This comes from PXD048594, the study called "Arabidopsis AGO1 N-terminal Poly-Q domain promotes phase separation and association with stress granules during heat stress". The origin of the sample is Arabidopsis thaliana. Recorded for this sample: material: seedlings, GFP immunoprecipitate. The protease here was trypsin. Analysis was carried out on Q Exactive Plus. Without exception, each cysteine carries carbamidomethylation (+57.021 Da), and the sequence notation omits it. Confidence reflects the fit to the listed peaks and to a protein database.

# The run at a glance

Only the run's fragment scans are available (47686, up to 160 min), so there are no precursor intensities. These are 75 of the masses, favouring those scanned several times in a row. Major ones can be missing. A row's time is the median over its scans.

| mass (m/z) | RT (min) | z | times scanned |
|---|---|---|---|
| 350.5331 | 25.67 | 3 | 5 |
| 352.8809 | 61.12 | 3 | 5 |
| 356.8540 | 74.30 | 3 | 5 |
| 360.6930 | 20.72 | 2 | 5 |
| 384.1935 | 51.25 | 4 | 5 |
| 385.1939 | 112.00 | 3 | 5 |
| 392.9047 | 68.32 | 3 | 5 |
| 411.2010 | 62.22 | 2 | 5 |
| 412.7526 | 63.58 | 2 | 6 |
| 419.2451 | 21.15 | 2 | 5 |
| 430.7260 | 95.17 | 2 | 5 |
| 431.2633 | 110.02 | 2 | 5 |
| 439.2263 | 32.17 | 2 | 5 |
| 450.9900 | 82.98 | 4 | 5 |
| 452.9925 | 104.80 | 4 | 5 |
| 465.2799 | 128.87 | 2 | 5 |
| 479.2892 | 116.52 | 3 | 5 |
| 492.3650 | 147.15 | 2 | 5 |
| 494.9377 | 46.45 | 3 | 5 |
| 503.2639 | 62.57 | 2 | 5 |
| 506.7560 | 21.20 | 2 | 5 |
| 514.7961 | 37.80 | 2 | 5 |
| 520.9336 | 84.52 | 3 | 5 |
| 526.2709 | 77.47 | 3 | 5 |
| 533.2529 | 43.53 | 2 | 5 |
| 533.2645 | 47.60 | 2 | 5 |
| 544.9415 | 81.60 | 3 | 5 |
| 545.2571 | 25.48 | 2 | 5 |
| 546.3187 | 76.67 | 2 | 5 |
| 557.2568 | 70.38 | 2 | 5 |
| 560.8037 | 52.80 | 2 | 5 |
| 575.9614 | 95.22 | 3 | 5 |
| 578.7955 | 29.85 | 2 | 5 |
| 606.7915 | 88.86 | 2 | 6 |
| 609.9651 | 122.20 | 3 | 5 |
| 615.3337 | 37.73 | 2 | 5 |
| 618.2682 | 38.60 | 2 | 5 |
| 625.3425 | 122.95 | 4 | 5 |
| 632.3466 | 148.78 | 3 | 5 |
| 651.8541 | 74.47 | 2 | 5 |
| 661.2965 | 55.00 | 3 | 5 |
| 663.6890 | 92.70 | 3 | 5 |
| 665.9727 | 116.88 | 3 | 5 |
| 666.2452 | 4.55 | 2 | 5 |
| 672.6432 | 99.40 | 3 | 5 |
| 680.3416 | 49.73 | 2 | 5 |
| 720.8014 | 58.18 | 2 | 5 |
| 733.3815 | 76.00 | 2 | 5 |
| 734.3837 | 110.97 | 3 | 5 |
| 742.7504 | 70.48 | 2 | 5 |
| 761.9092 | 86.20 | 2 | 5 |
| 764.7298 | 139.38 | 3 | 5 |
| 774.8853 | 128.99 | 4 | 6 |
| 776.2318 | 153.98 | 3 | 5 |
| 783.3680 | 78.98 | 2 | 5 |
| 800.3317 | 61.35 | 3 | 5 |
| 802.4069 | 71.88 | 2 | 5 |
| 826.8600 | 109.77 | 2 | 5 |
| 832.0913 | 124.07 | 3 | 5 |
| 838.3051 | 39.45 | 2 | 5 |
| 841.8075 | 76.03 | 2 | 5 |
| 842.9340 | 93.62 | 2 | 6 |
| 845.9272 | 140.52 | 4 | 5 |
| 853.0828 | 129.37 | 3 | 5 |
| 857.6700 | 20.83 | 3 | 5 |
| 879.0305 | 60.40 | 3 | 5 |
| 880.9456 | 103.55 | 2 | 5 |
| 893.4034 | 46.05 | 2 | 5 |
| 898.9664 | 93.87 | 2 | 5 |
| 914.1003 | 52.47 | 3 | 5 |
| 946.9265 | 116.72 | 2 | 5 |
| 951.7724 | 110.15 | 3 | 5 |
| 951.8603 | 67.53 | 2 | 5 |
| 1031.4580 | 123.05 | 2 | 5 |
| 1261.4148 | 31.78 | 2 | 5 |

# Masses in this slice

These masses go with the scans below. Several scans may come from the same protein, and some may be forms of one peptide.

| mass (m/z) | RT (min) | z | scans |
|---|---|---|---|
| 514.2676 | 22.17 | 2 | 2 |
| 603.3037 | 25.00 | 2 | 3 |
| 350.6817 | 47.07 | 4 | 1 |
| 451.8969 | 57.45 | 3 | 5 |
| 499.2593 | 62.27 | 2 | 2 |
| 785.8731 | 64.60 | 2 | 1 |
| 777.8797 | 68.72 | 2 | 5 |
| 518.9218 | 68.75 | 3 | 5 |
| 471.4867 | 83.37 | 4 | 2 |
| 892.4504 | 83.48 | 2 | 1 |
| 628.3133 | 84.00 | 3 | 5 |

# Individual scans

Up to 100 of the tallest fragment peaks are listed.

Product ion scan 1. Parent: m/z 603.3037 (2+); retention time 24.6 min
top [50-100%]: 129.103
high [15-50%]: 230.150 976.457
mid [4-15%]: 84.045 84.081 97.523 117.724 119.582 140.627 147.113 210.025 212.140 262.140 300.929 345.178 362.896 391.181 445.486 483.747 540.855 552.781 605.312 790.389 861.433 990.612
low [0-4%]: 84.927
Explained peaks:
147.113: y1
262.140: y2
391.181: y3
605.312: y5
790.389: y7
861.433: y8
976.457: y9
552.781: y10^2
230.150: b2
345.178: b3
129.103: y1-H2O
212.140: b2-H2O
84.045: imm E-H2O
84.081: imm K-NH3
Shortlist:
  TKDAGQTIEDK (99%)
Source protein: Oleosin 5 (At3g01570, Q9SS98)

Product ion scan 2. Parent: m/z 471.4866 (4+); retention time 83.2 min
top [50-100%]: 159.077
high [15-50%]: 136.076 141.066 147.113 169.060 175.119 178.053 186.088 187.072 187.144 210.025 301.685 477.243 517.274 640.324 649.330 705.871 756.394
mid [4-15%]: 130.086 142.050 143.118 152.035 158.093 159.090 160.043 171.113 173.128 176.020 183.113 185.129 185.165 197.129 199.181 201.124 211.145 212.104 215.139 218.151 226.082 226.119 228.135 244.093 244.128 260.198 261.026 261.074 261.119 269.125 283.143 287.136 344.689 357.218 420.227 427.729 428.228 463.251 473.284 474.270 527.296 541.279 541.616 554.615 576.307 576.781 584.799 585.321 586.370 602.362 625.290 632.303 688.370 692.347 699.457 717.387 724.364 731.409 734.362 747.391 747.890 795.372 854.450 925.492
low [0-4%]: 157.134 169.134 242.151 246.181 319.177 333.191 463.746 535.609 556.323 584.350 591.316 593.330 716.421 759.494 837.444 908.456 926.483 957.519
Explained peaks:
147.113: y1
218.151: y2
602.362: y5
301.685: y5^2
717.387: y6
854.450: y7
427.729: y7^2
925.492: y8
463.251: y8^2
527.296: y9^2
649.330: y11^2
705.871: y12^2
756.394: y13^2
187.072: b2
244.093: b3
130.086: y1-NH3
201.124: y2-NH3
584.350: y5-H2O
908.456: y8-NH3
640.324: y11-H2O^2
747.391: y13-H2O^2
747.890: y13-NH3^2
169.060: b2-H2O
226.082: b3-H2O
159.077: a2
158.093: int GQ-CO
186.088: int GQ
187.144: int TI-CO
197.129: int TI-H2O
215.139: int TI
244.128: int DK
269.125: int GQT-H2O
287.136: int GQT
Shortlist:
  DAGQTIEDKAHDVREAK (99%)
Source protein: Oleosin 5 (At3g01570, Q9SS98)

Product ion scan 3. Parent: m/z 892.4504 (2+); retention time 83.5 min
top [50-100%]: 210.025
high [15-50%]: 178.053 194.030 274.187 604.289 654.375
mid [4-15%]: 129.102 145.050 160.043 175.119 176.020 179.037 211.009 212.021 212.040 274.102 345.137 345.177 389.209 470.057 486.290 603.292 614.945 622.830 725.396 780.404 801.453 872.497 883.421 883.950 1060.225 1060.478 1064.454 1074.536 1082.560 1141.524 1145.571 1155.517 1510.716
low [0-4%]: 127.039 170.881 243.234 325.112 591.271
Explained peaks:
175.119: y1
274.187: y2
1082.560: y9
345.177: b3
1510.716: b14
Shortlist:
  TKDAGQTIEDKAHDVR (90%)
Source protein: Oleosin 5 (At3g01570, Q9SS98)

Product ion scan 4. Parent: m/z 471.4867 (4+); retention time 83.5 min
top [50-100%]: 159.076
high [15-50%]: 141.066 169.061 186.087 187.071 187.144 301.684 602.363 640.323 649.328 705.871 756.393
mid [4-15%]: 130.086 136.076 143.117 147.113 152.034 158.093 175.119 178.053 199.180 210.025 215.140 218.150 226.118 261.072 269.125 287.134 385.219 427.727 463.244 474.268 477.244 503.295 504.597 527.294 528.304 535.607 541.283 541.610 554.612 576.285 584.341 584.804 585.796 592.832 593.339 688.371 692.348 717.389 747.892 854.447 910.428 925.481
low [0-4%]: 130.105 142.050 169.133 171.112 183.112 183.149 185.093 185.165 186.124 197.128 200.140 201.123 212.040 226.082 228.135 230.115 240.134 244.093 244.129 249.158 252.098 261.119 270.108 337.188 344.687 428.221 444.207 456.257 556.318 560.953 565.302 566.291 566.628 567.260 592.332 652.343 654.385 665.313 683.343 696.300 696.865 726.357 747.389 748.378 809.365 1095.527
The same precursor as scan 2 and at about the same time. The peaks in common include that scan's y7, y7^2, y8, y8^2, y9^2, y11^2, y12^2 and y13^2.
Explained peaks:
147.113: y1
218.150: y2
503.295: y4
602.363: y5
301.684: y5^2
717.389: y6
854.447: y7
427.727: y7^2
925.481: y8
463.244: y8^2
527.294: y9^2
584.804: y10^2
649.328: y11^2
705.871: y12^2
756.393: y13^2
504.597: y13^3
566.291: y15^3
187.071: b2
244.093: b3
130.086: y1-NH3
200.140: y2-H2O
201.123: y2-NH3
640.323: y11-H2O^2
696.865: y12-H2O^2
747.389: y13-H2O^2
169.061: b2-H2O
226.082: b3-H2O
159.076: a2
158.093: int GQ-CO
186.087: int GQ
187.144: int TI-CO
197.128: int TI-H2O
215.140: int TI
230.115: int QT
244.129: int DK
269.125: int GQT-H2O
287.134: int GQT
385.219: int VRE
444.207: int EDKA
456.257: int VREA
566.628: y15^3 iso1
Shortlist:
  DAGQTIEDKAHDVREAK (99%)
Source protein: Oleosin 5 (At3g01570, Q9SS98)

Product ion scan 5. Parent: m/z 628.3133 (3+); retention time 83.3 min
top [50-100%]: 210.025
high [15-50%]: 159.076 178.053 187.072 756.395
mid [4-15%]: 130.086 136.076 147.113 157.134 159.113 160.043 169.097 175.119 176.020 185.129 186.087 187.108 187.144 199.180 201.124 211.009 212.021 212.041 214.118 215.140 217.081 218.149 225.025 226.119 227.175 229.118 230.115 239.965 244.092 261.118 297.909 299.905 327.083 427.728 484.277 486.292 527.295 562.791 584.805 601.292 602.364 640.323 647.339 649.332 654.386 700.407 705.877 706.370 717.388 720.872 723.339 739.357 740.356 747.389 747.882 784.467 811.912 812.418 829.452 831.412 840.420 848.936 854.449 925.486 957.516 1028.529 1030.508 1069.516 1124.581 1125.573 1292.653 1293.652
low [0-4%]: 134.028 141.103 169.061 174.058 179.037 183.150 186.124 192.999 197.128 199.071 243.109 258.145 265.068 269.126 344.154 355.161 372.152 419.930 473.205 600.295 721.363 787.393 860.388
The same neutral mass as scan 4, in a different charge state and at about the same time. Recurring here: scan 4's y7, y7^2, y8, y9^2, y10^2, y11^2, y12^2 and y13^2.
Explained peaks:
147.113: y1
218.149: y2
602.364: y5
717.388: y6
854.449: y7
427.728: y7^2
925.486: y8
527.295: y9^2
584.805: y10^2
649.332: y11^2
705.877: y12^2
756.395: y13^2
848.936: y15^2
187.072: b2
244.092: b3
372.152: b4
473.205: b5
130.086: y1-NH3
201.124: y2-NH3
640.323: y11-H2O^2
747.389: y13-H2O^2
747.882: y13-NH3^2
811.912: y14-NH3^2
840.420: y15-NH3^2
169.061: b2-H2O
159.076: a2
344.154: a4
812.418: y14-NH3^2 iso1
Shortlist:
  DAGQTIEDKAHDVREAK (99%)
Source protein: Oleosin 5 (At3g01570, Q9SS98)

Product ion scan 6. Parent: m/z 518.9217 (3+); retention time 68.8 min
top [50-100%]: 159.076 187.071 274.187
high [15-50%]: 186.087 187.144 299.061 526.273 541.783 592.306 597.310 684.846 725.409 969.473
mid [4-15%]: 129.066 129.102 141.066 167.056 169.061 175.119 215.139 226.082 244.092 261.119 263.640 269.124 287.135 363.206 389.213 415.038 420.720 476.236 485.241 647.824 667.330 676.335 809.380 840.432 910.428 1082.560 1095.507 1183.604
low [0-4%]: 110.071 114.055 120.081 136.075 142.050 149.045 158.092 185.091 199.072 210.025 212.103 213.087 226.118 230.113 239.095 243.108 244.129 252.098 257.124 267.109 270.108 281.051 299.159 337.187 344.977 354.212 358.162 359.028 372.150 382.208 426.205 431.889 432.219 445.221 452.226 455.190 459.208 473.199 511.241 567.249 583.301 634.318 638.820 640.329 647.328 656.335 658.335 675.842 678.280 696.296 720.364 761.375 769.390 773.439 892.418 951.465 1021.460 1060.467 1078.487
Compared with scan 3, this peptide measures about 229.14 Da lighter. The peaks in common include scan 3's y1, y2 and y9.
Explained peaks:
175.119: y1
274.187: y2
389.213: y3
526.273: y4
263.640: y4^2
597.310: y5
299.159: y5^2
725.409: y6
363.206: y6^2
840.432: y7
420.720: y7^2
969.473: y8
485.241: y8^2
1082.560: y9
541.783: y9^2
1183.604: y10
592.306: y10^2
656.335: y11^2
684.846: y12^2
720.364: y13^2
187.071: b2
244.092: b3
372.150: b4
473.199: b5
158.092: y1-NH3
951.465: y8-H2O
476.236: y8-H2O^2
583.301: y10-H2O^2
647.328: y11-H2O^2
647.824: y11-NH3^2
675.842: y12-H2O^2
676.335: y12-NH3^2
169.061: b2-H2O
226.082: b3-H2O
455.190: b5-H2O
159.076: a2
129.066: int AG
186.087: int GQ
187.144: int TI-CO
212.103: int QT-H2O
215.139: int TI
230.113: int QT
244.129: int DK
257.124: int AGQ
269.124: int GQT-H2O
287.135: int GQT
358.162: int IED
452.226: int DKAH
459.208: int TIED
110.071: imm H
Shortlist:
  DAGQTIEDKAHDVR (99%)
Source protein: Oleosin 5 (At3g01570, Q9SS98)

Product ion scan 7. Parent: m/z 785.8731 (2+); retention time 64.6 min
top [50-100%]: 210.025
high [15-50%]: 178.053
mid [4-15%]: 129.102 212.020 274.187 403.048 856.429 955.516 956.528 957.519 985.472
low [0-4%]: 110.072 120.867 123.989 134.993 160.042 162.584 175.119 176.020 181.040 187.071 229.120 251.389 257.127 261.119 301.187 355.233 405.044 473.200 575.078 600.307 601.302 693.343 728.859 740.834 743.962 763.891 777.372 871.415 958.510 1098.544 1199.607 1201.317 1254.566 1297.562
Against scan 6, the neutral mass is about 15.99 Da heavier. Recurring here: scan 6's b2, b5, y1 and y2. Shifted by that mass, divided by the ion's charge: that scan's y7 to 856.429, y8 to 985.472, y9 to 1098.544, y10 to 1199.607, y10^2 to 600.307.
Explained peaks:
175.119: y1
274.187: y2
856.429: y7
985.472: y8
1098.544: y9
1199.607: y10
600.307: y10^2
187.071: b2
473.200: b5
1297.562: b12
777.372: prec-NH3^2
110.072: imm H
Shortlist:
  DAGQTIEDKAH(ox)DVR (70%)
Source protein: Oleosin 5 (At3g01570, Q9SS98), if the peptide is right

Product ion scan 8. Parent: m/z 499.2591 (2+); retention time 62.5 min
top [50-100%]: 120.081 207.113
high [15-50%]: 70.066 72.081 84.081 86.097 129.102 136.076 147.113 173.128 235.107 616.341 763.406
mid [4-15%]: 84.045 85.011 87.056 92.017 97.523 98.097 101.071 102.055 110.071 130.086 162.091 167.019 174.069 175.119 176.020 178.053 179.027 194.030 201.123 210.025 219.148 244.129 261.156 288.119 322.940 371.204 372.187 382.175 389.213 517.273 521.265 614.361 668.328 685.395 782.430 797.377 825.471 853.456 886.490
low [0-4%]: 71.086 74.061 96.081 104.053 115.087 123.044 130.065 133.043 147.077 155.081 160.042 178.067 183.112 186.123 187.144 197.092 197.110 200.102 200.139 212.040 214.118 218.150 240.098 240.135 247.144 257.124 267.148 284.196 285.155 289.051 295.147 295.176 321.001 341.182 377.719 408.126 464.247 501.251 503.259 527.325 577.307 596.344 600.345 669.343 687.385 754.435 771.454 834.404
Explained peaks:
147.113: y1
261.156: y2
389.213: y3
517.273: y4
616.341: y5
763.406: y6
235.107: b2
382.175: b3
129.102: y1-H2O
130.086: y1-NH3
244.129: y2-NH3
371.204: y3-H2O
372.187: y3-NH3
207.113: a2
503.259: int FVQQ
72.081: imm V
84.045: imm Q-NH3
84.081: imm K-NH3
87.056: imm N
101.071: imm Q
120.081: imm F
Shortlist:
  SFFVQQNK (99%)
Source protein: Large ribosomal subunit protein bL32c (rpl32, P61847)

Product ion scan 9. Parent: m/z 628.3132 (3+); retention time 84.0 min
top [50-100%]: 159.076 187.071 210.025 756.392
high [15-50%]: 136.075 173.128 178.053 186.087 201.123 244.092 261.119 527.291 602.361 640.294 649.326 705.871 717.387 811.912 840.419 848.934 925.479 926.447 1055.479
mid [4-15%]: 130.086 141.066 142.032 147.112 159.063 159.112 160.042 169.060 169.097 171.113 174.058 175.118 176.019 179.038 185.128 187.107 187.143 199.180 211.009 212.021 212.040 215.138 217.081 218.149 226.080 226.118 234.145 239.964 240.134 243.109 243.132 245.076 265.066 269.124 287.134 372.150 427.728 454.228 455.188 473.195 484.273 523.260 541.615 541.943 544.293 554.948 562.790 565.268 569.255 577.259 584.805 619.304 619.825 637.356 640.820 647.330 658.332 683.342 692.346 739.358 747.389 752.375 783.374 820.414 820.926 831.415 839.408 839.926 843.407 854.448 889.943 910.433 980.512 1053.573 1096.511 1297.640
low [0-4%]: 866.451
The same neutral mass as scan 4, in a different charge state and at about the same time. Shared peaks include that scan's y7, y7^2, y8, y9^2, y10^2, y11^2, y12^2 and y13^2.
Explained peaks:
147.112: y1
218.149: y2
602.361: y5
717.387: y6
854.448: y7
427.728: y7^2
925.479: y8
1053.573: y9
527.291: y9^2
584.805: y10^2
1297.640: y11
649.326: y11^2
705.871: y12^2
756.392: y13^2
820.414: y14^2
848.934: y15^2
187.071: b2
244.092: b3
372.150: b4
473.195: b5
130.086: y1-NH3
201.123: y2-NH3
747.389: y13-H2O^2
811.912: y14-NH3^2
839.926: y15-H2O^2
840.419: y15-NH3^2
169.060: b2-H2O
226.080: b3-H2O
455.188: b5-H2O
569.255: b6-NH3
159.076: a2
186.087: int GQ
187.143: int TI-CO
215.138: int TI
217.081: int ED-CO
243.132: int IE
245.076: int ED
269.124: int GQT-H2O
287.134: int GQT
Shortlist:
  DAGQTIEDKAHDVREAK (99%)
Source protein: Oleosin 5 (At3g01570, Q9SS98)

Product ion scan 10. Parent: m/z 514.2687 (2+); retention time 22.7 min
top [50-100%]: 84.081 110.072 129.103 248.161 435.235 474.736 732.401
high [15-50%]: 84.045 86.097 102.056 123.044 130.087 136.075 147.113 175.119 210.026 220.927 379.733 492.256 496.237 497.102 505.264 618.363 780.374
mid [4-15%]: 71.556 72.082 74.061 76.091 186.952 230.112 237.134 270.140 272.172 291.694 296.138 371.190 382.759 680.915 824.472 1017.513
Explained peaks:
147.113: y1
248.161: y2
618.363: y5
732.401: y6
435.235: y7^2
296.138: b3
780.374: b7
129.103: y1-H2O
130.087: y1-NH3
505.264: prec-H2O^2
72.082: imm V
74.061: imm T
84.081: imm K-NH3
110.072: imm H
Shortlist:
  GTHNVRDTK (99%)
Source protein: Oleosin 5 (At3g01570, Q9SS98)

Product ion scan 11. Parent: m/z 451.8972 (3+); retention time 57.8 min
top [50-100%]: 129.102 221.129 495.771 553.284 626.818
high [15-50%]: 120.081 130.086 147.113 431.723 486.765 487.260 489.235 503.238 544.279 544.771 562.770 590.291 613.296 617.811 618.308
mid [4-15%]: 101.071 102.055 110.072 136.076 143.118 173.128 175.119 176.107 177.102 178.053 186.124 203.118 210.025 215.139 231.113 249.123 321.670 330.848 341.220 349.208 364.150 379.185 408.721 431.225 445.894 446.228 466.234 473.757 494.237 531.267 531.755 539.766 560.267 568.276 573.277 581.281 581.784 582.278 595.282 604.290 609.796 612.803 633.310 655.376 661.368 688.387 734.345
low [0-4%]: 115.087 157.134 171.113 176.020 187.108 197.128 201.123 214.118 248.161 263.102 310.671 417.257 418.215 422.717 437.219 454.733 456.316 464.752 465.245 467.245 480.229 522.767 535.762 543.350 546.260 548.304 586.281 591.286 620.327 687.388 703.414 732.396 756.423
Explained peaks:
147.113: y1
248.161: y2
349.208: y3
310.671: y5^2
495.771: y8^2
330.848: y8^3
553.284: y9^2
626.818: y10^2
418.215: y10^3
249.123: b2
364.150: b3
734.345: b6
503.238: b8^2
604.290: b10^2
129.102: y1-H2O
130.086: y1-NH3
446.228: y4-H2O
486.765: y8-H2O^2
487.260: y8-NH3^2
544.279: y9-H2O^2
544.771: y9-NH3^2
617.811: y10-H2O^2
618.308: y10-NH3^2
231.113: b2-H2O
437.219: b7-NH3^2
494.237: b8-H2O^2
595.282: b10-H2O^2
221.129: a2
445.894: prec-H2O^3
263.102: int FD
120.081: imm F
Shortlist:
  TFDVRDRDTTK (99%)
Source protein: Oleosin 5 (At3g01570, Q9SS98)

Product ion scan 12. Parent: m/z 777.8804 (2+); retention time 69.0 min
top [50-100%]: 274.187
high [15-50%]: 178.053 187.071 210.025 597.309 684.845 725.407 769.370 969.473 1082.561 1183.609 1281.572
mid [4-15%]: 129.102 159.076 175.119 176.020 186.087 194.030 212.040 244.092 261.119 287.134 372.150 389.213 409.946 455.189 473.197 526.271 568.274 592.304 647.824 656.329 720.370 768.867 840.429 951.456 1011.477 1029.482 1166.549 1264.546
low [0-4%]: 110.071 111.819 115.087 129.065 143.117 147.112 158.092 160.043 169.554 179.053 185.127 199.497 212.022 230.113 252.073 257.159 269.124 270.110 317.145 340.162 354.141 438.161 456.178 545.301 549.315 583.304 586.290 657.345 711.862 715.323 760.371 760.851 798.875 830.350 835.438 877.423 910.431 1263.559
The same neutral mass as scan 6, at another charge and at about the same time. Recurring here: that scan's y7, y8, y9, y10, y10^2, y11^2, y12^2 and y13^2.
Explained peaks:
175.119: y1
274.187: y2
389.213: y3
526.271: y4
597.309: y5
725.407: y6
840.429: y7
969.473: y8
1082.561: y9
1183.609: y10
592.304: y10^2
656.329: y11^2
684.845: y12^2
720.370: y13^2
187.071: b2
244.092: b3
372.150: b4
473.197: b5
715.323: b7
830.350: b8
1029.482: b10
1166.549: b11
1281.572: b12
158.092: y1-NH3
257.159: y2-NH3
951.456: y8-H2O
583.304: y10-H2O^2
647.824: y11-NH3^2
354.141: b4-H2O
455.189: b5-H2O
568.274: b6-H2O
1011.477: b10-H2O
1263.559: b12-H2O
1264.546: b12-NH3
159.076: a2
768.867: prec-H2O^2
769.370: prec-NH3^2
129.065: int AG
186.087: int GQ
230.113: int QT
269.124: int GQT-H2O
287.134: int GQT
110.071: imm H
Shortlist:
  DAGQTIEDKAHDVR (99%)
Source protein: Oleosin 5 (At3g01570, Q9SS98)

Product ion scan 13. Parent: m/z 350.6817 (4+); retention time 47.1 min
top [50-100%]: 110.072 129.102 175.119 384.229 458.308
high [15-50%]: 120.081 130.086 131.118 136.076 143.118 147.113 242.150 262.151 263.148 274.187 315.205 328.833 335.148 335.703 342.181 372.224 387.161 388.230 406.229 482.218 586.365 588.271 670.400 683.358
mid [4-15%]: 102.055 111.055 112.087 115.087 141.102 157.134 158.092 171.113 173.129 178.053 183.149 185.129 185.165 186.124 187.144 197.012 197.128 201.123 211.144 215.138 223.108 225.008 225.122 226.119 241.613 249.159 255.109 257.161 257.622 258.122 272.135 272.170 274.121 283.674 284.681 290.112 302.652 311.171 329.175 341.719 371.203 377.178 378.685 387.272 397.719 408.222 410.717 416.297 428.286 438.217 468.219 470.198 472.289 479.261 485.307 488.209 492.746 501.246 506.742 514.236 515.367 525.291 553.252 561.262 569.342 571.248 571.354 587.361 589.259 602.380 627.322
Explained peaks:
175.119: y1
274.187: y2
388.230: y3
525.291: y4
263.148: y4^2
683.358: y6
342.181: y6^2
406.229: y7^2
272.135: b2
387.161: b3
488.209: b4
589.259: b5
438.217: b8^2
506.742: b9^2
158.092: y1-NH3
257.161: y2-NH3
371.203: y3-NH3
397.719: y7-NH3^2
255.109: b2-NH3
470.198: b4-H2O
571.248: b5-H2O
378.685: b7-H2O^2
561.262: a5
110.072: imm H
112.087: imm R-NH3
Shortlist:
  DRDTTKGTHNVR (99%)
Source protein: Oleosin 5 (At3g01570, Q9SS98)

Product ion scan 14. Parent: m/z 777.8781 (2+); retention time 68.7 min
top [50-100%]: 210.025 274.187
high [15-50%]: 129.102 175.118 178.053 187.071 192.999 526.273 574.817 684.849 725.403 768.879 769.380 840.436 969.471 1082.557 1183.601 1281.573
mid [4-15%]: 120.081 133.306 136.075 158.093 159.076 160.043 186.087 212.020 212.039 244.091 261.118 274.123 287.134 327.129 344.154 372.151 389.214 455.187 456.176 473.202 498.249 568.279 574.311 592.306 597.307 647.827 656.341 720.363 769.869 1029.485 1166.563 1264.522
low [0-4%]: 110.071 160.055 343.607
Same neutral mass as scan 6, at another charge and at about the same time. The peaks in common include scan 6's y7, y8, y9, y10, y10^2, y11^2, y12^2 and y13^2.
Explained peaks:
175.118: y1
274.187: y2
389.214: y3
526.273: y4
597.307: y5
725.403: y6
840.436: y7
969.471: y8
1082.557: y9
1183.601: y10
592.306: y10^2
656.341: y11^2
684.849: y12^2
720.363: y13^2
187.071: b2
244.091: b3
372.151: b4
473.202: b5
1029.485: b10
1281.573: b12
158.093: y1-NH3
647.827: y11-NH3^2
455.187: b5-H2O
456.176: b5-NH3
568.279: b6-H2O
159.076: a2
344.154: a4
768.879: prec-H2O^2
186.087: int GQ
287.134: int GQT
110.071: imm H
769.380: prec-H2O^2 iso1
Shortlist:
  DAGQTIEDKAHDVR (99%)
Source protein: Oleosin 5 (At3g01570, Q9SS98)

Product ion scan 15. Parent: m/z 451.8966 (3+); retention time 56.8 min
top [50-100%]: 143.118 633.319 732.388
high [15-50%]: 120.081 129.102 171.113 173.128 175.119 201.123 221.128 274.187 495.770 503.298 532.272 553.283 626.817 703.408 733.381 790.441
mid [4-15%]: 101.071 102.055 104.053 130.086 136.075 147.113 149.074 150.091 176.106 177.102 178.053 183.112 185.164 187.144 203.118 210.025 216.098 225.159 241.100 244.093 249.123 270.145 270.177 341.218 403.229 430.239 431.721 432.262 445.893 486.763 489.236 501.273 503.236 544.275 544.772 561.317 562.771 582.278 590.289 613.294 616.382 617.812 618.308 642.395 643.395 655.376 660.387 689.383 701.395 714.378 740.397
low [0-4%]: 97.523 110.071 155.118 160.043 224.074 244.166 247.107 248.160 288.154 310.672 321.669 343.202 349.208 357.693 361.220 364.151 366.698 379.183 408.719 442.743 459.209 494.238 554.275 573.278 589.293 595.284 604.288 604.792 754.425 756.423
Same precursor as scan 11. The peaks in common include scan 11's b10^2, y1, y2, y3, y5^2, y8^2, y9^2 and y10^2.
Explained peaks:
147.113: y1
248.160: y2
349.208: y3
310.672: y5^2
495.770: y8^2
553.283: y9^2
626.817: y10^2
249.123: b2
364.151: b3
503.236: b8^2
604.288: b10^2
129.102: y1-H2O
130.086: y1-NH3
486.763: y8-H2O^2
544.275: y9-H2O^2
544.772: y9-NH3^2
617.812: y10-H2O^2
618.308: y10-NH3^2
494.238: b8-H2O^2
595.284: b10-H2O^2
221.128: a2
445.893: prec-H2O^3
120.081: imm F
604.792: b10^2 iso1
Shortlist:
  TFDVRDRDTTK (99%)
Source protein: Oleosin 5 (At3g01570, Q9SS98)
Apparently also in the isolation window: GLVTEEVR [z=2] - b2 171.113, y1 175.119, y2 274.187, y3 403.229, y4 532.272, y5 633.319, y6 732.388

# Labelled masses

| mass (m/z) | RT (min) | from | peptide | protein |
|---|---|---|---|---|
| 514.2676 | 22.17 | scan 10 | GTHNVRDTK | At3g01570 |
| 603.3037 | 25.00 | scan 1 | TKDAGQTIEDK | At3g01570 |
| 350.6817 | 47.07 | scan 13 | DRDTTKGTHNVR | At3g01570 |
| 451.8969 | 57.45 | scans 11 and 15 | TFDVRDRDTTK | At3g01570 |
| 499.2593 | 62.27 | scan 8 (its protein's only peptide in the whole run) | SFFVQQNK | rpl32 (rests on one peptide) |
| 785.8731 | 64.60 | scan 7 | DAGQTIEDKAH(ox)DVR (uncertain) | At3g01570, if the peptide is right |
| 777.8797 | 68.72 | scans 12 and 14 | DAGQTIEDKAHDVR | At3g01570 |
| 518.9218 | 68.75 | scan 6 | DAGQTIEDKAHDVR | At3g01570 |
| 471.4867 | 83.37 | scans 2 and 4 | DAGQTIEDKAHDVREAK | At3g01570 |
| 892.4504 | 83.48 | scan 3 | TKDAGQTIEDKAHDVR | At3g01570 |
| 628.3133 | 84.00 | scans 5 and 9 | DAGQTIEDKAHDVREAK | At3g01570 |

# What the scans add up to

- Scans 1, 2, 3, 4, 5, 6, 9, 10, 11, 12, 13, 14 and 15: 7 peptides of Oleosin 5 (At3g01570, Q9SS98). These scans cover residues 143-181 of its 183 residues. Scan 7 may belong here too.